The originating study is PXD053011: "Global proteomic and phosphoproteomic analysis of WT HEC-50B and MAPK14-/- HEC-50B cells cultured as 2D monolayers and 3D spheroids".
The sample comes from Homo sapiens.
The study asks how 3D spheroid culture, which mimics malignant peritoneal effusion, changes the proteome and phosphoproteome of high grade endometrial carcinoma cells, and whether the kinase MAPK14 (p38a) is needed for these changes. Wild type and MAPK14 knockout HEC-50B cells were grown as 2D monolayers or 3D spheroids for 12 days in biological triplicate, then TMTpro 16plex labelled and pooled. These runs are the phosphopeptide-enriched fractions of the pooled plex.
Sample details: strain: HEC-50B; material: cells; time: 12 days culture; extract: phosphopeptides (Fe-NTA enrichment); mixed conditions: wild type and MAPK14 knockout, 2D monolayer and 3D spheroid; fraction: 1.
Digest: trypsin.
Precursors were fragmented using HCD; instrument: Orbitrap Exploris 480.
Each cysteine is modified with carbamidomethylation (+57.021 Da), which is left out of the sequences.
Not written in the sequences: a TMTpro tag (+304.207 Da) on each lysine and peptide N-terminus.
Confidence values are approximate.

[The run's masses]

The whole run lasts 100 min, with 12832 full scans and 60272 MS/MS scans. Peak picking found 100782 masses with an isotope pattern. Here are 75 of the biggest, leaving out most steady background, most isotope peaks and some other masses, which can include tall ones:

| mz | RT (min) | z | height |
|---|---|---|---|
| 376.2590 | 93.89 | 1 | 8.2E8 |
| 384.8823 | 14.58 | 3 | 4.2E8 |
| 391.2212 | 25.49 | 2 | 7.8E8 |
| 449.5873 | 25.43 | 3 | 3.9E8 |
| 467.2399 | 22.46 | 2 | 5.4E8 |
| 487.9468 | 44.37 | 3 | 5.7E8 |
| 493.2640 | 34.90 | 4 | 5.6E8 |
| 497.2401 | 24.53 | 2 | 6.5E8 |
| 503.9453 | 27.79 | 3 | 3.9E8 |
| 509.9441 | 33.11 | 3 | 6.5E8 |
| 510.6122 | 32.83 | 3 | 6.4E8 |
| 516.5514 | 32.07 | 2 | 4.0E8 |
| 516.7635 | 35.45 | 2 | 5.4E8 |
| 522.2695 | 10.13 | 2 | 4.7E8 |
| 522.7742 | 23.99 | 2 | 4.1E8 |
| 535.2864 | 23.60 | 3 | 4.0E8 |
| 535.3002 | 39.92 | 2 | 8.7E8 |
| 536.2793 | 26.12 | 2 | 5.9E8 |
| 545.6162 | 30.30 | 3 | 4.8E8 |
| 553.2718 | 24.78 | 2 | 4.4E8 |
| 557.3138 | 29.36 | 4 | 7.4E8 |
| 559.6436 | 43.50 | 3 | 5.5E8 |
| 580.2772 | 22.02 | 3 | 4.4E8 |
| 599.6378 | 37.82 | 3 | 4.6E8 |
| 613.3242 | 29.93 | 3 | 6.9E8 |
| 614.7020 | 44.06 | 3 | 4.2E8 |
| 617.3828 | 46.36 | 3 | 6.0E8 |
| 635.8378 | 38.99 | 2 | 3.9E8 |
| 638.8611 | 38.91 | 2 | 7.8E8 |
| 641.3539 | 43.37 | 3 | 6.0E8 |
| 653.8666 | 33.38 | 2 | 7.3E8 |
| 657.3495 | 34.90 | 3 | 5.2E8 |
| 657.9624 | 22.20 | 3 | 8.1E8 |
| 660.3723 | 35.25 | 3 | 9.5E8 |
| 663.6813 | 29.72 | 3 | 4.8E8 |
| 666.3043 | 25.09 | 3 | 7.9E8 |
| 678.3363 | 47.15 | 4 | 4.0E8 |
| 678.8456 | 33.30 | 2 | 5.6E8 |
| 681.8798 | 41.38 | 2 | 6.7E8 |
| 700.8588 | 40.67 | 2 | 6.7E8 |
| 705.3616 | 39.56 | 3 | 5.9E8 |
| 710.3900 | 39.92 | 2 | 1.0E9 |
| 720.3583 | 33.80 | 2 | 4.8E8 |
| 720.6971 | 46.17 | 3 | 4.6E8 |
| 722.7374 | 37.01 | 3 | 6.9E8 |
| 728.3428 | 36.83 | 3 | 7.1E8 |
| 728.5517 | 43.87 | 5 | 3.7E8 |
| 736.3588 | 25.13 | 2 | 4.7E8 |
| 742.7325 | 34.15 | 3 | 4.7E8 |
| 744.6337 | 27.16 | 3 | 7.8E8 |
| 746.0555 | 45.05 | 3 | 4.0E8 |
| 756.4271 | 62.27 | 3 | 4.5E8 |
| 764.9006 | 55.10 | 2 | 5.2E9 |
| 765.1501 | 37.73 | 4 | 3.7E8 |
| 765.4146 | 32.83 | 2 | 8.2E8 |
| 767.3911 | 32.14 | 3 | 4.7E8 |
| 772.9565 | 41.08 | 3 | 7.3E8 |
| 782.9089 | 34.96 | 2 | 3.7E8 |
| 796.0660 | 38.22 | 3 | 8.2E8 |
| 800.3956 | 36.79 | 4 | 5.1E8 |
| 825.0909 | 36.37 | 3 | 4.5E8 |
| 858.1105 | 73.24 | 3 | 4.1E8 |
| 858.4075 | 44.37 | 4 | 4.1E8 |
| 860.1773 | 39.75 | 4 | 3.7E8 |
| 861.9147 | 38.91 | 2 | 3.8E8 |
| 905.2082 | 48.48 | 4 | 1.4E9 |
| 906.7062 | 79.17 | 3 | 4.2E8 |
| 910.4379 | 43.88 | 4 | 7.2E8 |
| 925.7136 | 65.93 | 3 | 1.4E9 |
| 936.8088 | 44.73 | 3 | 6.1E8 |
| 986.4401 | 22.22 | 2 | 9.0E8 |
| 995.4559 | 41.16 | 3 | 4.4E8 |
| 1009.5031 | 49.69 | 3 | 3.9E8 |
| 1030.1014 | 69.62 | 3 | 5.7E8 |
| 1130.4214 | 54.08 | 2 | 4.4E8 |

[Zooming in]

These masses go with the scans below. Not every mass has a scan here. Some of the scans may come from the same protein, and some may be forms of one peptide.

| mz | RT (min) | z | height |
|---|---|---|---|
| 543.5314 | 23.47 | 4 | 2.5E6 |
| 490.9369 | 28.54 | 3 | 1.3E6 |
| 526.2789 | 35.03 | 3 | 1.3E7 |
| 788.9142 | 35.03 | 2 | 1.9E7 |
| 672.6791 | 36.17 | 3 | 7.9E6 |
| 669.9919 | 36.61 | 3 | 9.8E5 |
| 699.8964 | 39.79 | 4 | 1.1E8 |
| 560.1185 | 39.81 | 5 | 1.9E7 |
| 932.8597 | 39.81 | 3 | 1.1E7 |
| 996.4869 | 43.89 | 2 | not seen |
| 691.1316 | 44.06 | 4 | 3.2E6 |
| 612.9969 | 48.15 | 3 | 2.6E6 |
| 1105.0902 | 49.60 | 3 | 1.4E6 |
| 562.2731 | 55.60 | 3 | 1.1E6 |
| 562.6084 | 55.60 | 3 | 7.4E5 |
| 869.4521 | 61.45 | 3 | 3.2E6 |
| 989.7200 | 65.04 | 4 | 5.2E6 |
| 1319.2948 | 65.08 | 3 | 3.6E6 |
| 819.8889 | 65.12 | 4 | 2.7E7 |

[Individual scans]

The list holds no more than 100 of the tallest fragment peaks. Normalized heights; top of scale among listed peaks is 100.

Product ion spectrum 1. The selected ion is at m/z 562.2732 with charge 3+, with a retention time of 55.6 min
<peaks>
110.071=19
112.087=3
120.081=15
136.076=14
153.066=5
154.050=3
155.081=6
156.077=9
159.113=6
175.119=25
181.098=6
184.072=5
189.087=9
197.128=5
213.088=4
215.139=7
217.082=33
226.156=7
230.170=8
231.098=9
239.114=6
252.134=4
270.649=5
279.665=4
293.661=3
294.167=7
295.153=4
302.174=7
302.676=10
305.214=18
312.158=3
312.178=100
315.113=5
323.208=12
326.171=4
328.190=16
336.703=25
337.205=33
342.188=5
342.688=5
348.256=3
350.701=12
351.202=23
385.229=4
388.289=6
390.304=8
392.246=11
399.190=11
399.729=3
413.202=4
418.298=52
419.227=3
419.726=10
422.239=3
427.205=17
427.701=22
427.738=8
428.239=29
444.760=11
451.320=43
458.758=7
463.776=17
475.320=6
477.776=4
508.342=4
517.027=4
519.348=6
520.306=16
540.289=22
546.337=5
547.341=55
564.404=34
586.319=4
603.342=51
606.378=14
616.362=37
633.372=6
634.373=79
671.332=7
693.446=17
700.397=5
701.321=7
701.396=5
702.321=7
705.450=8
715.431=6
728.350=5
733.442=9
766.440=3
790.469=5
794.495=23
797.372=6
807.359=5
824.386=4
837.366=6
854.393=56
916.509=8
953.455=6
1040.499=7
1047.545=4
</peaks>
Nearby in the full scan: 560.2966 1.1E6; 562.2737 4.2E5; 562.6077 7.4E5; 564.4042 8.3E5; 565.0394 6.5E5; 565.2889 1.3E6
Matched peaks: y1 = 175.12 | y2 = 312.18 | y3 = 427.21 | y4 = 540.29 | y4^2+ = 270.65 | y5 = 671.33 | y6 = 728.35 | b1 = 418.30 | b2 = 547.34 | b3 = 634.37 | b4 = 733.44 | b5 = 790.47 | y2-H2O = 294.17 | y2-NH3 = 295.15 | y7-H3PO4 = 797.37 | y7-H3PO4^2+ = 399.19 | y8-H3PO4 = 854.39 | y8-H3PO4^2+ = 427.70 | y9-H3PO4 = 953.46 | y10-H3PO4 = 1040.50 | b3-H2O = 616.36 | b4-H2O = 715.43 | b7-H3PO4 = 916.51 | b8-H3PO4 = 1047.55 | a1 = 390.30 | a2 = 519.35 | a3 = 606.38 | a4 = 705.45 | internal ES-CO = 189.09 | internal ES = 217.08 | immonium H = 110.07 | immonium R-NH3 = 112.09 | whole tag = 305.21
Peptide candidates:
1. LESVGS(+79.97)GMLDHR 99%

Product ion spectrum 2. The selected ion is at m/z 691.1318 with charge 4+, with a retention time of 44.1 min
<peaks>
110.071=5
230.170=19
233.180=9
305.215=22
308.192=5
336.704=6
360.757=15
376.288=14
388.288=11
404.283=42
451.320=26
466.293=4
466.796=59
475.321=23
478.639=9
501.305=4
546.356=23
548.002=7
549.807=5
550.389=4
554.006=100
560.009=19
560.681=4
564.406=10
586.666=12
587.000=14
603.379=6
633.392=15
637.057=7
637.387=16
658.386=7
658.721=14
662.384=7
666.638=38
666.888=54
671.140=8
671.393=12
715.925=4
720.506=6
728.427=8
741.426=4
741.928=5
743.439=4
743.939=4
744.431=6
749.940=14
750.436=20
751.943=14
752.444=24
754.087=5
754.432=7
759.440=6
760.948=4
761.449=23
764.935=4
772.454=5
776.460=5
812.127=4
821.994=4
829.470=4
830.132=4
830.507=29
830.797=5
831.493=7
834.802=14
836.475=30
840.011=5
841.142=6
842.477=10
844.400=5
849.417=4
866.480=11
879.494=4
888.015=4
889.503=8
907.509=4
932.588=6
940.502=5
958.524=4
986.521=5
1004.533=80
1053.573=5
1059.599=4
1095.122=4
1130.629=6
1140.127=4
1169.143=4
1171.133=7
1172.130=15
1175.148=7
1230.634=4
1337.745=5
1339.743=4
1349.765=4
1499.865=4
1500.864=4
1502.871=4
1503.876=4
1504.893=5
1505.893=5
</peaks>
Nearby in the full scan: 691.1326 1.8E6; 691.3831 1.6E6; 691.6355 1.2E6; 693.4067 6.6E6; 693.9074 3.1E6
Matched peaks: y1 = 451.32 | y2 = 564.41 | y3 = 720.51 | y3^2+ = 360.76 | y5 = 932.59 | y5^2+ = 466.80 | y9^2+ = 879.49 | y9^3+ = 586.67 | b1 = 404.28 | b2 = 475.32 | b3 = 546.36 | b4 = 633.39 | b6 = 761.45 | b7 = 889.50 | b8 = 1004.53 | b10 = 1230.63 | y6-H3PO4^2+ = 501.31 | y9-H3PO4^2+ = 830.51 | y10-H3PO4^2+ = 888.02 | y14-H3PO4^2+ = 1059.60 | y15-H3PO4^2+ = 1095.12 | y16-H3PO4^2+ = 1130.63 | b6-H2O = 743.44 | b8-H2O = 986.52 | b12-H3PO4^2+ = 866.48 | a1 = 376.29 | precursor-H3PO4^4+ = 666.64 | whole tag = 305.22 | y9^3+ isotope = 587.00 | precursor-H3PO4^4+ isotope = 666.89
Peptide candidates:
1. VAASGAQDPEKS(+79.97)PDRLK 99%

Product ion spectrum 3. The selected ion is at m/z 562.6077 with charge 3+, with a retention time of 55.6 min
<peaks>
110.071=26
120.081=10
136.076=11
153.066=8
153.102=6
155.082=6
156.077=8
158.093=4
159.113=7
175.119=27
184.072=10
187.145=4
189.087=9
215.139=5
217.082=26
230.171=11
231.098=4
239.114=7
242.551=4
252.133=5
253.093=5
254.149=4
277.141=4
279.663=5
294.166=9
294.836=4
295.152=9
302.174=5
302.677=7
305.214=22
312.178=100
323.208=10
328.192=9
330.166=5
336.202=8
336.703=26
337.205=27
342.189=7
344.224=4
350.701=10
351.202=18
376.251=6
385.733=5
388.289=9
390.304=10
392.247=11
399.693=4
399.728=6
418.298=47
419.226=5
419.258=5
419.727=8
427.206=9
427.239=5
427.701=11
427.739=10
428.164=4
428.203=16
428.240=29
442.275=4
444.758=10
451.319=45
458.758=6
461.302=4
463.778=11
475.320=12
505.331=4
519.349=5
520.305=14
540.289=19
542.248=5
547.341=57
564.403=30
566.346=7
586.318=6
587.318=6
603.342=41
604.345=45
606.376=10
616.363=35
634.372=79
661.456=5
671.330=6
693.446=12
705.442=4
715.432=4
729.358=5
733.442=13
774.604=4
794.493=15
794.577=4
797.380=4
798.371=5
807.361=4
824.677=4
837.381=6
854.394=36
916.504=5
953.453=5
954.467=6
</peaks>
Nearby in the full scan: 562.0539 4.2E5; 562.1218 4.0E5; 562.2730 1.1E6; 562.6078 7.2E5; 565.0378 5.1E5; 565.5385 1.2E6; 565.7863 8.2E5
Matched peaks: y1 = 175.12 | y2 = 312.18 | y3 = 427.21 | y4 = 540.29 | y5 = 671.33 | b1 = 418.30 | b2 = 547.34 | b3 = 634.37 | b4 = 733.44 | y1-NH3 = 158.09 | y2-H2O = 294.17 | y2-NH3 = 295.15 | y7-H3PO4 = 797.38 | y8-H3PO4 = 854.39 | y8-H3PO4^2+ = 427.70 | b3-H2O = 616.36 | b4-H2O = 715.43 | b7-H3PO4 = 916.50 | a1 = 390.30 | a2 = 519.35 | a3 = 606.38 | a4 = 705.44 | internal ES-CO = 189.09 | internal ES = 217.08 | internal DH = 253.09 | immonium H = 110.07 | whole tag = 305.21 | y8-H3PO4^2+ isotope = 428.20
Peptide candidates:
1. LESVGS(+79.97)GMLDHR isolated at M+1 99%

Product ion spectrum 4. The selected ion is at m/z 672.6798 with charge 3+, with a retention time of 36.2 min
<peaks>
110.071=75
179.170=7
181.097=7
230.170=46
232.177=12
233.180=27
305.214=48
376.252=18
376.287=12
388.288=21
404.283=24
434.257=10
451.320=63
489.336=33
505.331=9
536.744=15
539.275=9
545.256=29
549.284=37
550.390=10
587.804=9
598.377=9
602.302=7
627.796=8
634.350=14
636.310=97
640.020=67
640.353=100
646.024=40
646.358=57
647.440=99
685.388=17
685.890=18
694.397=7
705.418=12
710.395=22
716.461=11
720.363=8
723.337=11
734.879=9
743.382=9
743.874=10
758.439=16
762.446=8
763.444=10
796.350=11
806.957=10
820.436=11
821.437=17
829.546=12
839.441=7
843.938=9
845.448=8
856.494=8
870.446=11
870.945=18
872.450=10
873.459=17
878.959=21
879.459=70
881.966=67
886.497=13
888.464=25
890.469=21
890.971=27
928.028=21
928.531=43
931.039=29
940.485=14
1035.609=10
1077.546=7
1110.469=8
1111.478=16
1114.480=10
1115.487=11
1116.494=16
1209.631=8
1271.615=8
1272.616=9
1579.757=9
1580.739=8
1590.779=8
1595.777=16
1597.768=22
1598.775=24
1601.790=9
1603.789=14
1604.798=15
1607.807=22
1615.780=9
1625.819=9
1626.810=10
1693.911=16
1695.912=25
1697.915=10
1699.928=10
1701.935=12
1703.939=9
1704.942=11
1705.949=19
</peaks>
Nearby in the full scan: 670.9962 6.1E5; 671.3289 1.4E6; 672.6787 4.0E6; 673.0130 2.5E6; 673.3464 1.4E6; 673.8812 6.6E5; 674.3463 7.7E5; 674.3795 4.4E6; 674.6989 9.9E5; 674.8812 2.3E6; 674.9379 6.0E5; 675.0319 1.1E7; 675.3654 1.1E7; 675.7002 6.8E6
Matched peaks: y1 = 451.32 | y2 = 550.39 | y3 = 647.44 | b1 = 434.26 | b2 = 549.28 | b3 = 636.31 | b4 = 796.35 | b6^2+ = 545.26 | y4-H3PO4 = 716.46 | y5-H3PO4 = 829.55 | y9-H3PO4^2+ = 685.39 | b6-NH3^2+ = 536.74 | b8-H3PO4 = 1271.62 | precursor-H3PO4^3+ = 640.02 | immonium H = 110.07 | whole tag = 305.21 | precursor-H3PO4^3+ isotope = 640.35 | y9-H3PO4^2+ isotope = 685.89 | b8-H3PO4 isotope = 1272.62
Peptide candidates:
1. EDSCHRLS(+79.97)PVK 99%

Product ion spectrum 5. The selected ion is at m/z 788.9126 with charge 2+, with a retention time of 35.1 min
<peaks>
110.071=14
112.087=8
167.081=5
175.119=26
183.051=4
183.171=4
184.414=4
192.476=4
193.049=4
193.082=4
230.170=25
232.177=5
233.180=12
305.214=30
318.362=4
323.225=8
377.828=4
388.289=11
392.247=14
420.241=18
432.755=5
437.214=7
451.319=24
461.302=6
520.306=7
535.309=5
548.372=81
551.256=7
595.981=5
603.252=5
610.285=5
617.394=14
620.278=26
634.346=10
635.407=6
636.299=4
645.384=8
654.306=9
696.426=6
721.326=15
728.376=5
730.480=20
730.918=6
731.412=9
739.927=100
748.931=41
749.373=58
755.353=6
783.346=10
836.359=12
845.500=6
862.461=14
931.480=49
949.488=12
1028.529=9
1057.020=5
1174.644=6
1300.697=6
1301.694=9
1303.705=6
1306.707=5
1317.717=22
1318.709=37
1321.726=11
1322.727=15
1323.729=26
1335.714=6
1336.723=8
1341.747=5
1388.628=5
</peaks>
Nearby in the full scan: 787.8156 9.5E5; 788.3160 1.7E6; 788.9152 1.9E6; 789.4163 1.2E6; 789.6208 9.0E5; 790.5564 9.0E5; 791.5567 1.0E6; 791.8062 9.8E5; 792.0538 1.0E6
Matched peaks: y1 = 451.32 | y2 = 548.37 | b1 = 392.25 | b2 = 520.31 | b3 = 634.35 | b4 = 749.37 | b5 = 862.46 | y3-H3PO4 = 617.39 | y4-H3PO4 = 730.48 | y5-H3PO4 = 845.50 | b6-H3PO4 = 931.48 | b7-H3PO4 = 1028.53 | precursor-H3PO4^2+ = 739.93 | whole tag = 305.21
Peptide candidates:
1. SQNDIS(+79.97)PK 99%

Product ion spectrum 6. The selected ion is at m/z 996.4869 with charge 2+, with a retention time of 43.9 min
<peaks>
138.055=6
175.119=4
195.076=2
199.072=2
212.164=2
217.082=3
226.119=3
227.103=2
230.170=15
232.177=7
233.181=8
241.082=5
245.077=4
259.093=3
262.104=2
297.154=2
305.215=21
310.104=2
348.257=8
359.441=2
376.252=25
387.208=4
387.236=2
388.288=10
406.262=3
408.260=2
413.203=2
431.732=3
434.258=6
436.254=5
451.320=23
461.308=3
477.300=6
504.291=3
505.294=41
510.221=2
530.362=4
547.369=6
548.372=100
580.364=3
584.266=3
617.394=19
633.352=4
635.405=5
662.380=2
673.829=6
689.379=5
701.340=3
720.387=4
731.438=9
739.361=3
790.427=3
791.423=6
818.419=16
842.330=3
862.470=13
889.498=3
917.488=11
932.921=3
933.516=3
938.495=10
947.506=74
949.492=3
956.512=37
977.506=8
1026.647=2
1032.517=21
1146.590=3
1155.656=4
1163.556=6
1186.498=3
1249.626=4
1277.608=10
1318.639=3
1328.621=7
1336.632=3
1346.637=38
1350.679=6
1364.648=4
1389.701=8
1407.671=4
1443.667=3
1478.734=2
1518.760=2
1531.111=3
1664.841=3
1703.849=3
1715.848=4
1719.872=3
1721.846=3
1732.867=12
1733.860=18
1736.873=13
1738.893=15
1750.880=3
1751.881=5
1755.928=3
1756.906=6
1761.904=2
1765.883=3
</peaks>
Matched peaks: y1 = 451.32 | y2 = 548.37 | b1 = 376.25 | b2 = 505.29 | b4 = 689.38 | b5 = 818.42 | b6 = 917.49 | b7 = 1032.52 | b8 = 1163.56 | b9 = 1277.61 | y2-H2O = 530.36 | y3-H3PO4 = 617.39 | y4-H3PO4 = 731.44 | y5-H3PO4 = 862.47 | y6-H3PO4 = 977.51 | y10-H3PO4 = 1389.70 | b11-H3PO4 = 1443.67 | a1 = 348.26 | a2 = 477.30 | a5 = 790.43 | a6 = 889.50 | internal SE-H2O = 199.07 | internal SE = 217.08 | internal EP = 227.10 | internal PSEV = 413.20 | whole tag = 305.22
Peptide candidates:
1. AEPSEVDMNS(+79.97)PK 99%

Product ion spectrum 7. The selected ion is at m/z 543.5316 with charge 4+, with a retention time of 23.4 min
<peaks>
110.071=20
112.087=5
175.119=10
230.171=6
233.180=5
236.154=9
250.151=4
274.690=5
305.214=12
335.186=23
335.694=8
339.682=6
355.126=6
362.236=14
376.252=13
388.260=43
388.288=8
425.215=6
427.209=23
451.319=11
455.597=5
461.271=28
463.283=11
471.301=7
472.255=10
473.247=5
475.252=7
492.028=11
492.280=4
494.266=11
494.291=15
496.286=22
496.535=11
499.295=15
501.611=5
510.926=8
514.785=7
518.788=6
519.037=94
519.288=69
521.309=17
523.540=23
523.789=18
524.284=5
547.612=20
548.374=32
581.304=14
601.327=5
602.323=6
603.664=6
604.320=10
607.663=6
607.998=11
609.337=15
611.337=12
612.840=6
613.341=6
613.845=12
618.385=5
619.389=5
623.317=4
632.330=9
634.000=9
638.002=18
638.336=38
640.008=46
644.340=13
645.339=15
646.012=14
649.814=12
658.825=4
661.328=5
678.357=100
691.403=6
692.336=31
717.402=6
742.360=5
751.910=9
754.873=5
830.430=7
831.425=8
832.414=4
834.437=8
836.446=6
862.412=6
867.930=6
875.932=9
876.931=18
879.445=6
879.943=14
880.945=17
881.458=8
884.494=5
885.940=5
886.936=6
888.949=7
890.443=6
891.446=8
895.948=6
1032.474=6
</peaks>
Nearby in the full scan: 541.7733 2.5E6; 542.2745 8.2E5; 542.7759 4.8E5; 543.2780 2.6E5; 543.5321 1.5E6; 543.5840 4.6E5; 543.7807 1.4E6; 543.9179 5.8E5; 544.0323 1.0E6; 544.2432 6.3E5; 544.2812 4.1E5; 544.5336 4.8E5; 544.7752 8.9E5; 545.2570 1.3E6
Matched peaks: y1 = 451.32 | y2 = 548.37 | y2^2+ = 274.69 | y4^2+ = 388.26 | y6^2+ = 521.31 | y9^2+ = 691.40 | y9^3+ = 461.27 | b1 = 376.25 | b2 = 463.28 | b3 = 623.32 | b4-H3PO4 = 692.34 | b9-H3PO4^2+ = 649.81 | precursor-H3PO4^4+ = 519.04 | immonium H = 110.07 | immonium R-NH3 = 112.09 | whole tag = 305.21 | precursor-H3PO4^4+ isotope = 519.29
Peptide candidates:
1. ASCS(+79.97)PSRHEARPK 95%

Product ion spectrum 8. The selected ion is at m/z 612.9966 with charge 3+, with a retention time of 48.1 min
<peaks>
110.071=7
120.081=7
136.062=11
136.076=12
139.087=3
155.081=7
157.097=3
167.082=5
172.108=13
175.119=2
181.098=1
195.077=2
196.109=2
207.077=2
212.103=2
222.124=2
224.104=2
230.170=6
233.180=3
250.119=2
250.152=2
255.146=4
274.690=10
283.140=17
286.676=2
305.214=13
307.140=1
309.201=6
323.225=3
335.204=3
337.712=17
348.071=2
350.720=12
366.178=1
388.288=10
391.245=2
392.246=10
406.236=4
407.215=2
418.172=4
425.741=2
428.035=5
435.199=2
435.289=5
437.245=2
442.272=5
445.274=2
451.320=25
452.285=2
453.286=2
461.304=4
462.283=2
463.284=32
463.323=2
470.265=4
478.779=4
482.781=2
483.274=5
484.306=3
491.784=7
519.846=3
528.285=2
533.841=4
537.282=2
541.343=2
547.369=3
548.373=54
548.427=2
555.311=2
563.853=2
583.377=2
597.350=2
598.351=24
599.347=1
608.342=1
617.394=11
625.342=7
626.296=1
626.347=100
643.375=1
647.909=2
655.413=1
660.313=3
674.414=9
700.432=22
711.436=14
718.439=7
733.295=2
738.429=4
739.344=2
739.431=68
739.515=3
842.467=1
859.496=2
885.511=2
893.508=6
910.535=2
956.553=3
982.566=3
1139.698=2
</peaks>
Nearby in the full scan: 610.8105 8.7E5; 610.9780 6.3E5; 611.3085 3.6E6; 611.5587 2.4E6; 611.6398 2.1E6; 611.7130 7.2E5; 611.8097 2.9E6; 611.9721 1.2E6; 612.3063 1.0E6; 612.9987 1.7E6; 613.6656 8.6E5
Matched peaks: y1 = 451.32 | y2 = 548.37 | y2^2+ = 274.69 | b1 = 392.25 | b2 = 463.28 | b3 = 626.35 | b4 = 739.43 | b6 = 893.51 | y3-H3PO4 = 617.39 | y3-H3PO4^2+ = 309.20 | y4-H3PO4 = 718.44 | b2-H2O = 445.27 | b3-H2O = 608.34 | a2 = 435.29 | a3 = 598.35 | a4 = 711.44 | internal PG = 155.08 | internal PGQ = 283.14 | immonium Y = 136.08 | whole tag = 305.21
Peptide candidates:
1. SAYLPGQTS(+79.97)PK 98%

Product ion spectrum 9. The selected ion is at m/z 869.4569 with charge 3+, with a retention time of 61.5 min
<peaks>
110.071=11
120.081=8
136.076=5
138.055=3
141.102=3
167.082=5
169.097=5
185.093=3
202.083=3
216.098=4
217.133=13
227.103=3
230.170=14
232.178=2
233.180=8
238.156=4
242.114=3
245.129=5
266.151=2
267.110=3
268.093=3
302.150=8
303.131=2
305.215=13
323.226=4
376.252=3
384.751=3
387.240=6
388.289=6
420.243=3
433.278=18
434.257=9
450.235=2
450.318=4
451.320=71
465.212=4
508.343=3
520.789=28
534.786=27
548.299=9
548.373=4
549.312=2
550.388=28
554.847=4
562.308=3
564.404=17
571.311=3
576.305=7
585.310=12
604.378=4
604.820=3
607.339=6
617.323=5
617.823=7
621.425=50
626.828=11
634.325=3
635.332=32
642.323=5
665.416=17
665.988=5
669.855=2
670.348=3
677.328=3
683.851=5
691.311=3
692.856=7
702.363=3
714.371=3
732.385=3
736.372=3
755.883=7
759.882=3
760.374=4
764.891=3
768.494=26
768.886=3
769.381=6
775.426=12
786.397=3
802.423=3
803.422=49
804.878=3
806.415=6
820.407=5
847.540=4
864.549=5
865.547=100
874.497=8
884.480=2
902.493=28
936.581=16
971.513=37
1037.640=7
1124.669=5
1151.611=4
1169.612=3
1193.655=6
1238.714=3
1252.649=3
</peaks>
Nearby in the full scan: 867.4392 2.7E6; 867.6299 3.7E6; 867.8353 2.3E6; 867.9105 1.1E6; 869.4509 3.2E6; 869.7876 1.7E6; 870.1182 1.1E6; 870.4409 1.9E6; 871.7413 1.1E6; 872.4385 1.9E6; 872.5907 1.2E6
Matched peaks: y1 = 451.32 | y2 = 564.40 | y3 = 621.43 | y4 = 768.49 | y4^2+ = 384.75 | y5 = 865.55 | y5^2+ = 433.28 | y6 = 936.58 | y7 = 1037.64 | y8 = 1124.67 | y9 = 1238.71 | b1 = 434.26 | b2 = 548.30 | b3 = 635.33 | b4 = 732.39 | b5 = 803.42 | b6 = 902.49 | b3-H2O = 617.32 | b4-H2O = 714.37 | b5-NH3 = 786.40 | b6-H2O = 884.48 | b7-H3PO4 = 971.51 | b9-H3PO4 = 1169.61 | a3 = 607.34 | a5 = 775.43 | a6 = 874.50 | internal PA-CO = 141.10 | internal SP-H2O = 167.08 | internal PA = 169.10 | internal SP = 185.09 | internal NS = 202.08 | internal TN = 216.10 | internal PF-CO = 217.13 | internal PF = 245.13 | internal PFG = 302.15 | internal TNS = 303.13 | immonium F = 120.08 | whole tag = 305.22
Peptide candidates:
1. ENSPAVS(+79.97)PTTNSTAPFGLK 90%

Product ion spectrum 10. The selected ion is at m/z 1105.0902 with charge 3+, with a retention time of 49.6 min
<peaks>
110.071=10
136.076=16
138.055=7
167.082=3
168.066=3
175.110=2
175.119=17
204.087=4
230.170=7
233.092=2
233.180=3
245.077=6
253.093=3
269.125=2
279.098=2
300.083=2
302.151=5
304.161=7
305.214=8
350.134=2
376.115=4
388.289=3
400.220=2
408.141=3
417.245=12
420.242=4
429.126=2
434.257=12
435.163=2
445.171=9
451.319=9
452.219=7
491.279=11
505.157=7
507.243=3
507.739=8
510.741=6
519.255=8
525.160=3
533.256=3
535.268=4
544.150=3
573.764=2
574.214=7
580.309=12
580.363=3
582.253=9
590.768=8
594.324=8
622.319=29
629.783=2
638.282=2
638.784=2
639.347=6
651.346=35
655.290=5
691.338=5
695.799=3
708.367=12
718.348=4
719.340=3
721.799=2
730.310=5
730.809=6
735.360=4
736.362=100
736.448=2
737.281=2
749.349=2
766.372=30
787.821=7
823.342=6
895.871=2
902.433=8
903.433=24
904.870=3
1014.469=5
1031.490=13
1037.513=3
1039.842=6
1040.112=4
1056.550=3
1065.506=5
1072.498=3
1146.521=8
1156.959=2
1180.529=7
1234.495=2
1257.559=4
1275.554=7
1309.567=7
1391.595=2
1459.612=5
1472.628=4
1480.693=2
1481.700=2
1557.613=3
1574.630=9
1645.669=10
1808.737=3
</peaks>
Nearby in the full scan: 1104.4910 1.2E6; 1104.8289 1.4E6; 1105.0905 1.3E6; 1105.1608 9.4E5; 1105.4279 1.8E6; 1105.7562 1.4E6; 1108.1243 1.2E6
Matched peaks: y1 = 175.12 | y2 = 304.16 | y3 = 417.25 | y4 = 580.31 | y5 = 651.35 | y6 = 766.37 | y7 = 903.43 | y7^2+ = 452.22 | y8 = 1031.49 | y9 = 1146.52 | y9^2+ = 573.76 | y10 = 1275.55 | y10^2+ = 638.28 | y11^2+ = 695.80 | b1 = 434.26 | b2 = 491.28 | b3 = 622.32 | b4 = 736.36 | y3-NH3 = 400.22 | y6-NH3 = 749.35 | y8-NH3 = 1014.47 | y8-H2O^2+ = 507.24 | y8-NH3^2+ = 507.74 | y10-H2O = 1257.56 | y12-H3PO4 = 1459.61 | y12-H3PO4^2+ = 730.31 | y13-H3PO4 = 1574.63 | y13-H3PO4^2+ = 787.82 | y14-H3PO4 = 1645.67 | y14-H3PO4^2+ = 823.34 | y15-H3PO4 = 1808.74 | y15-H3PO4^2+ = 904.87 | b4-H2O = 718.35 | b4-NH3 = 719.34 | b6-H3PO4 = 902.43 | b7-H3PO4 = 1065.51 | b8-H3PO4 = 1180.53 | b9-H3PO4 = 1309.57 | b10-H3PO4 = 1472.63 | a3 = 594.32 | a4 = 708.37 | internal DE = 245.08 | internal HD = 253.09 | internal YD = 279.10 | internal YAD = 350.13 | internal YDE = 408.14 | immonium H = 110.07 | immonium Y = 136.08 | whole tag = 305.21 | y10^2+ isotope = 638.78 | y12-H3PO4^2+ isotope = 730.81
Peptide candidates:
1. EGMNPS(+79.97)YDEYADS(+79.97)DEDQHDAYLER 99%

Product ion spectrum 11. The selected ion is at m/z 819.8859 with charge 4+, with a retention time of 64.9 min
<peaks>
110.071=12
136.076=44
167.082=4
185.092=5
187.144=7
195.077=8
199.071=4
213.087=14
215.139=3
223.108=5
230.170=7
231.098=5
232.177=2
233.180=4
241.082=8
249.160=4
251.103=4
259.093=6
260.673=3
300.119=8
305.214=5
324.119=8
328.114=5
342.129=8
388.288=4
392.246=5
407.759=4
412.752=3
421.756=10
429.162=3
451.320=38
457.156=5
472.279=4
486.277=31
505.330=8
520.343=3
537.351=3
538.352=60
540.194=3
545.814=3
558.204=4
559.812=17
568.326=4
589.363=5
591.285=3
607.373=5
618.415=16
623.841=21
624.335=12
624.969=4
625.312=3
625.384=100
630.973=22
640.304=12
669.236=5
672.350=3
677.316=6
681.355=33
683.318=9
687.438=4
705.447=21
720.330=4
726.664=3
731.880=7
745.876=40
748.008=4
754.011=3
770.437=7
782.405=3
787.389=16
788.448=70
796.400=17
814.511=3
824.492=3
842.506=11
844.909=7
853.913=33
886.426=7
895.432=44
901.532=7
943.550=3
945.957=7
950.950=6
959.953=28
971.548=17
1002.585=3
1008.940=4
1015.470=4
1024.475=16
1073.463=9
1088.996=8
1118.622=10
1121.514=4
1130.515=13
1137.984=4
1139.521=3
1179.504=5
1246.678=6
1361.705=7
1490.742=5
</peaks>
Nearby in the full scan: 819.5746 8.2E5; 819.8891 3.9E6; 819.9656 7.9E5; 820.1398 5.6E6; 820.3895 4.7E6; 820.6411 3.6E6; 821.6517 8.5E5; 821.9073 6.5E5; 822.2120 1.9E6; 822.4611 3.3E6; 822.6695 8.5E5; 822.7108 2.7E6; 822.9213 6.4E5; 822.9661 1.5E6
Matched peaks: y1 = 451.32 | y2 = 538.35 | y3 = 625.38 | y4 = 788.45 | y5 = 901.53 | y6 = 1002.59 | b1 = 392.25 | b2 = 505.33 | b3 = 618.42 | b4 = 705.45 | b5 = 842.51 | b5^2+ = 421.76 | b6 = 971.55 | b6^2+ = 486.28 | b7 = 1118.62 | b7^2+ = 559.81 | b8 = 1246.68 | b8^2+ = 623.84 | b9 = 1361.71 | b9^2+ = 681.36 | b10 = 1490.74 | b10^2+ = 745.88 | b11^2+ = 796.40 | b12^2+ = 853.91 | b14^2+ = 1008.94 | b15^2+ = 1073.46 | b16^2+ = 1137.98 | y2-H2O = 520.34 | y2-H2O^2+ = 260.67 | y3-H2O = 607.37 | y4-H2O = 770.44 | b4-H2O = 687.44 | b5-H2O = 824.49 | b5-H2O^2+ = 412.75 | b9-H2O^2+ = 672.35 | b11-H2O^2+ = 787.39 | b12-H2O^2+ = 844.91 | b13-H3PO4^2+ = 895.43 | b14-H3PO4^2+ = 959.95 | b15-H3PO4^2+ = 1024.48 | b16-H3PO4^2+ = 1089.00 | b17-H3PO4^2+ = 1139.52 | b17-H2O^2+ = 1179.50 | a5 = 814.51 | a6 = 943.55 | internal TL-CO = 187.14 | internal ET-H2O = 213.09 | internal TL = 215.14 | internal YS-CO = 223.11 | internal ET = 231.10 | internal EE-H2O = 241.08 | internal YS = 251.10 | internal EE = 259.09 | immonium H = 110.07 | immonium Y = 136.08 | whole tag = 305.21
Peptide candidates:
1. SLLSHEFQDETDT(+79.97)EEETLYSSK 99%

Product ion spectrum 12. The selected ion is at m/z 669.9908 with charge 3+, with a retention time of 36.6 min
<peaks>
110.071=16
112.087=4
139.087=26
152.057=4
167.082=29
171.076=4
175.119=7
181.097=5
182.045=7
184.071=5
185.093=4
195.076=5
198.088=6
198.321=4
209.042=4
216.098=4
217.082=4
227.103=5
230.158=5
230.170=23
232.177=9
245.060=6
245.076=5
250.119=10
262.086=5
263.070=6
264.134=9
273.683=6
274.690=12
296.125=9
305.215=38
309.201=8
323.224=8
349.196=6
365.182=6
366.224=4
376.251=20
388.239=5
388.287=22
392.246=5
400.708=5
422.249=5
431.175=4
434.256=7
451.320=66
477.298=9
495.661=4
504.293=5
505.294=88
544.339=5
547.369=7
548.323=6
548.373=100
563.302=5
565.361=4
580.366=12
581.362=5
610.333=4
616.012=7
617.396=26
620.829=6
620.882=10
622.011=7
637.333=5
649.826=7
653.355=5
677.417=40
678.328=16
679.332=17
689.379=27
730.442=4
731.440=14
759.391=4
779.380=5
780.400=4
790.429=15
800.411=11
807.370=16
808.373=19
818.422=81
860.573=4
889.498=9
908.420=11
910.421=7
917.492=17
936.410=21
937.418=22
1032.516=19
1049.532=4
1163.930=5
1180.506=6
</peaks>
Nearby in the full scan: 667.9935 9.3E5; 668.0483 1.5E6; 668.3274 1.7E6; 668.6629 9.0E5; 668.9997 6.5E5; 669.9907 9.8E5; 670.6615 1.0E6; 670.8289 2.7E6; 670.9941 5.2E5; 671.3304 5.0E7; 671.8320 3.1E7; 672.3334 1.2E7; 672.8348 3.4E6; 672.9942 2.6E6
Relative to scan 6, the neutral mass is about 15.99 Da heavier. Shared peaks include scan 6's b1, b2, b4, b5, b6, b7, y1 and y2.
Matched peaks: y1 = 451.32 | y2 = 548.37 | y2^2+ = 274.69 | b1 = 376.25 | b2 = 505.29 | b4 = 689.38 | b5 = 818.42 | b6 = 917.49 | b7 = 1032.52 | y3-H3PO4 = 617.40 | y3-H3PO4^2+ = 309.20 | y4-H3PO4 = 731.44 | y4-H3PO4^2+ = 366.22 | b5-H2O = 800.41 | a2 = 477.30 | a5 = 790.43 | a6 = 889.50 | precursor-H3PO4^3+ = 637.33 | internal PS-H2O = 167.08 | internal PS = 185.09 | internal SE = 217.08 | internal EP = 227.10 | internal M(+15.99)N = 262.09 | internal DM(+15.99) = 263.07 | internal SEVD = 431.18 | whole tag = 305.22
Peptide candidates:
1. AEPSEVDM(+15.99)NS(+79.97)PK 99%

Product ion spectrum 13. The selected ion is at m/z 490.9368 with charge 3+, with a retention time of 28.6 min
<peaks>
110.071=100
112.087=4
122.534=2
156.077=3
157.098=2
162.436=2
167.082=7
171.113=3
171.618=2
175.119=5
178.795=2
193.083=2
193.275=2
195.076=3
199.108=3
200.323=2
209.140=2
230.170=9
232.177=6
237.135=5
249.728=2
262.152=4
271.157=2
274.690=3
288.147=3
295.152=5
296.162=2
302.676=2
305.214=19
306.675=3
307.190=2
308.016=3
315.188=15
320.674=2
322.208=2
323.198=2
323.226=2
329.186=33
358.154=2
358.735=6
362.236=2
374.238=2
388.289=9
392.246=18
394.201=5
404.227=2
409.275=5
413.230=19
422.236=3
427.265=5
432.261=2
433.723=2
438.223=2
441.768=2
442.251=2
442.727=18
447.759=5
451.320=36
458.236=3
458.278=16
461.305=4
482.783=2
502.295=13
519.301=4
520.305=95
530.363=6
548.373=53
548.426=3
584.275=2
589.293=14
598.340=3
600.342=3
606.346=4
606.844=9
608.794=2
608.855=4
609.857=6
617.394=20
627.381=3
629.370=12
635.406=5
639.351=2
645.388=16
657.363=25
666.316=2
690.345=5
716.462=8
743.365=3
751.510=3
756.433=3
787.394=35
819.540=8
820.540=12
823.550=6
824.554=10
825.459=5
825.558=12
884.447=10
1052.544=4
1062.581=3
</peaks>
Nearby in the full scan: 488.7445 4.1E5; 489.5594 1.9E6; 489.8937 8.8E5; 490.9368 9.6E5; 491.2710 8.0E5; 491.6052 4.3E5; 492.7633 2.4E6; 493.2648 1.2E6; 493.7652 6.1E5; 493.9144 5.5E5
Matched peaks: y1 = 451.32 | y2 = 548.37 | y2^2+ = 274.69 | b1 = 392.25 | b2 = 520.31 | b3 = 657.36 | b3^2+ = 329.19 | b4 = 756.43 | y2-H2O = 530.36 | y3-H3PO4 = 617.39 | y4-H3PO4 = 716.46 | y4-H3PO4^2+ = 358.74 | y5-H3PO4^2+ = 427.27 | b2-H2O = 502.30 | b3-H2O = 639.35 | b3-NH3^2+ = 320.67 | b5-H3PO4 = 825.46 | b5-H3PO4^2+ = 413.23 | a3 = 629.37 | precursor-H3PO4^3+ = 458.28 | internal HV-CO = 209.14 | internal HV = 237.14 | immonium H = 110.07 | whole tag = 305.21
Peptide candidates:
1. SQHVS(+79.97)PK 99%

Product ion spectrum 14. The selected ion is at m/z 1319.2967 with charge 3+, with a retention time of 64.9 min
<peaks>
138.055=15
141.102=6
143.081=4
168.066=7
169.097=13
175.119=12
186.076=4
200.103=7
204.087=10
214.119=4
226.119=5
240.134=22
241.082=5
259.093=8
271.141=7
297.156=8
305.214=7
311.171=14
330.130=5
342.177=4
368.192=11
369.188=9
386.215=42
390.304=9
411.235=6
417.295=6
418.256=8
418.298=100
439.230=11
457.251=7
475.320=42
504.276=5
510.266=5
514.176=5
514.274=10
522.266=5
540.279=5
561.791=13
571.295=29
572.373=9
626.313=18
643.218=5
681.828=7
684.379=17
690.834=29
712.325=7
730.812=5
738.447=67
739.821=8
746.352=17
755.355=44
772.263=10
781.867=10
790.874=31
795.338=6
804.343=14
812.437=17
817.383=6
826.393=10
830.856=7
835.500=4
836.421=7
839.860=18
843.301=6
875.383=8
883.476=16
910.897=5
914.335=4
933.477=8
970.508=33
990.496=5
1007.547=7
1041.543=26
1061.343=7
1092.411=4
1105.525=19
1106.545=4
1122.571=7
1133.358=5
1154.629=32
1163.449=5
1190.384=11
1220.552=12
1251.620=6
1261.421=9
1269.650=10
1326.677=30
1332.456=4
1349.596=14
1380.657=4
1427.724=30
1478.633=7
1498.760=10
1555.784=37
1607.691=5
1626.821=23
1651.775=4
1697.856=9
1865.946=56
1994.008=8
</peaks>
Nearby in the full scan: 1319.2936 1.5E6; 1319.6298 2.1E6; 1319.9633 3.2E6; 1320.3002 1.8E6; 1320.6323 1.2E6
Matched peaks: y1 = 175.12 | y3 = 386.22 | y4 = 457.25 | y5 = 514.27 | y6 = 571.30 | y7 = 684.38 | y8 = 812.44 | y9 = 883.48 | y10 = 970.51 | y11 = 1041.54 | y12 = 1154.63 | y13 = 1269.65 | y14 = 1326.68 | y15 = 1427.72 | y16 = 1498.76 | y17 = 1555.78 | y18 = 1626.82 | y19 = 1697.86 | y21 = 1865.95 | y23 = 1994.01 | b1 = 418.30 | b2 = 475.32 | b3 = 572.37 | b5 = 836.42 | b6 = 933.48 | b7 = 990.50 | b8 = 1105.53 | b9 = 1220.55 | b10 = 1349.60 | b11 = 1478.63 | b12 = 1607.69 | y3-NH3 = 369.19 | b5-H3PO4 = 738.45 | b6-H3PO4 = 835.50 | b8-H3PO4 = 1007.55 | b9-H3PO4 = 1122.57 | b10-H3PO4 = 1251.62 | b11-H3PO4 = 1380.66 | b14-H3PO4 = 1651.78 | a1 = 390.30 | internal AP-CO = 141.10 | internal AA = 143.08 | internal AP = 169.10 | internal AQ = 200.10 | internal AAA = 214.12 | internal GAP = 226.12 | internal APA = 240.13 | internal EE-H2O = 241.08 | internal EE = 259.09 | internal AAAG = 271.14 | internal AGAP = 297.16 | internal APAA = 311.17 | internal EEA = 330.13 | internal PAAAG = 368.19 | internal PAAAGA = 439.23 | internal PGDDE = 514.18 | internal PGDDEE = 643.22 | whole tag = 305.21
Peptide candidates:
1. IGPPS(+79.97)PGDDEEEAAAAAGAPAAAGATGDLASAQLGGAPNR 99%

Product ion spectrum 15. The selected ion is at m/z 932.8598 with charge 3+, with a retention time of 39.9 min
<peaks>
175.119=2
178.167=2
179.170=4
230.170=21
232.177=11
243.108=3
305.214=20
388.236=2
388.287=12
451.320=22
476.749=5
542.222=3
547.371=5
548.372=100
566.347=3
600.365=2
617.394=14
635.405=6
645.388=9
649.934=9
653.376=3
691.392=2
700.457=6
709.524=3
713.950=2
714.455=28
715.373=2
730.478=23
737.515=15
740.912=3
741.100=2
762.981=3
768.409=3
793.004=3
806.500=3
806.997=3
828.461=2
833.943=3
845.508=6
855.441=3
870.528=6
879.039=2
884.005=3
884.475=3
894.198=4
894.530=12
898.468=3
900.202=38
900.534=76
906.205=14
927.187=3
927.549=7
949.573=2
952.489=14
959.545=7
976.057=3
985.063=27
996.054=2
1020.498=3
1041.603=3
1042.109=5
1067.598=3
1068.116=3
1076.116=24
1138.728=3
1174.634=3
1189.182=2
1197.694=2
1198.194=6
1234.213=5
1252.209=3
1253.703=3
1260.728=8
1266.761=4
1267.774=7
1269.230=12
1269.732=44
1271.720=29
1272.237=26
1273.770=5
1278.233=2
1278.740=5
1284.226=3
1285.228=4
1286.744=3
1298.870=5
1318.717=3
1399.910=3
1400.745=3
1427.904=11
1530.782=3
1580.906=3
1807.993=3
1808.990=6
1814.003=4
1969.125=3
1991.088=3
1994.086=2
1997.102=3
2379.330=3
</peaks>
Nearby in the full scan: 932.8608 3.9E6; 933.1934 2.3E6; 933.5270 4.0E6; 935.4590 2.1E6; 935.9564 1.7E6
Compared with scan 5, the neutral mass is about 1219.75 Da heavier. Recurring here: that scan's y1 and y2. Moved by the same mass: scan 5's b4 to 1969.13 (b9 here).
Matched peaks: y1 = 451.32 | y2 = 548.37 | y3 = 715.37 | y4 = 828.46 | b1 = 737.52 | b3 = 1298.87 | b3^2+ = 649.93 | b4 = 1427.90 | b4^2+ = 714.46 | b5^2+ = 762.98 | b6^2+ = 806.50 | b7^2+ = 870.53 | b8^2+ = 927.55 | b9 = 1969.13 | b9^2+ = 985.06 | b10^2+ = 1041.60 | y3-H3PO4 = 617.39 | y4-H3PO4 = 730.48 | y5-H3PO4 = 845.51 | y6-H3PO4 = 959.55 | y8-H3PO4 = 1174.63 | y10-H3PO4 = 1400.75 | b9-H2O^2+ = 976.06 | b11-H3PO4^2+ = 1076.12 | a1 = 709.52 | a4 = 1399.91 | precursor-H3PO4^3+ = 900.20 | precursor-NH3^3+ = 927.19 | internal QN = 243.11 | internal PSQND = 542.22 | internal KEE = 691.39 | whole tag = 305.21 | b6^2+ isotope = 807.00 | precursor-H3PO4^3+ isotope = 900.53 | b10^2+ isotope = 1042.11
Peptide candidates:
1. KKEEPSQNDIS(+79.97)PK 99%

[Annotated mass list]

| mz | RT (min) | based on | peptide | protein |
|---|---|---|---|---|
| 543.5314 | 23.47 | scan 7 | ASCS(+79.97)PSRHEARPK | APBA2 |
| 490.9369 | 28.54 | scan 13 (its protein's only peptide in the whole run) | SQHVS(+79.97)PK | DCLRE1A (rests on one peptide) |
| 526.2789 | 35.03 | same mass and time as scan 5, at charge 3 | SQNDIS(+79.97)PK | DDX21 |
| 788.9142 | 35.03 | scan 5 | SQNDIS(+79.97)PK | DDX21 |
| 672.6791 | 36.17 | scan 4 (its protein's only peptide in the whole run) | EDSCHRLS(+79.97)PVK | LRCH1 (rests on one peptide) |
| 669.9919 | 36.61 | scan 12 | AEPSEVDM(+15.99)NS(+79.97)PK | DDX21 |
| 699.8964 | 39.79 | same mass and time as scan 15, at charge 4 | KKEEPSQNDIS(+79.97)PK | DDX21 |
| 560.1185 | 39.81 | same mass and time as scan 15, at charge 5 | KKEEPSQNDIS(+79.97)PK | DDX21 |
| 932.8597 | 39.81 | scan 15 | KKEEPSQNDIS(+79.97)PK | DDX21 |
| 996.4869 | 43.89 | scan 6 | AEPSEVDMNS(+79.97)PK | DDX21 |
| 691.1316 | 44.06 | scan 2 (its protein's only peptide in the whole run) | VAASGAQDPEKS(+79.97)PDRLK | CSPP1 (rests on one peptide) |
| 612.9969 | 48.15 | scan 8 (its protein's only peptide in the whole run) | SAYLPGQTS(+79.97)PK | BTBD7 (rests on one peptide) |
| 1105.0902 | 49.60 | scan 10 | EGMNPS(+79.97)YDEYADS(+79.97)DEDQHDAYLER | SSRP1 |
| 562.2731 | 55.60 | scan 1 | LESVGS(+79.97)GMLDHR | APBA2 |
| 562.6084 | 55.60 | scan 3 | LESVGS(+79.97)GMLDHR isolated at M+1 | APBA2 |
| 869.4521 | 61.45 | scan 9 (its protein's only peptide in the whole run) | ENSPAVS(+79.97)PTTNSTAPFGLK | LRCH1 (rests on one peptide) |
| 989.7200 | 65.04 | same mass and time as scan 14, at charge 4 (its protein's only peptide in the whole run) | IGPPS(+79.97)PGDDEEEAAAAAGAPAAAGATGDLASAQLGGAPNR | SP3 (rests on one peptide) |
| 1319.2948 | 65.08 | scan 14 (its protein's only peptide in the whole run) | IGPPS(+79.97)PGDDEEEAAAAAGAPAAAGATGDLASAQLGGAPNR | SP3 (rests on one peptide) |
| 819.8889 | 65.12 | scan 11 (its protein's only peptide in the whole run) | SLLSHEFQDETDT(+79.97)EEETLYSSK | CPD (rests on one peptide) |

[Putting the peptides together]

- Scans 1, 3 and 7: 2 peptides of Amyloid-beta A4 precursor protein-binding family A member 2 (APBA2, Q99767). These scans cover residues 6-17 and 270-282 of its 749 residues.
- Scans 4 and 9: 2 peptides of Leucine-rich repeat and calponin homology domain-containing protein 1 (LRCH1, Q9Y2L9). These scans cover residues 363-373 and 530-548 of its 728 residues.
- Scans 5, 6, 12 and 15: 3 peptides of Nucleolar RNA helicase 2 (DDX21, Q9NR30). These scans cover residues 62-73 and 79-91 of its 783 residues.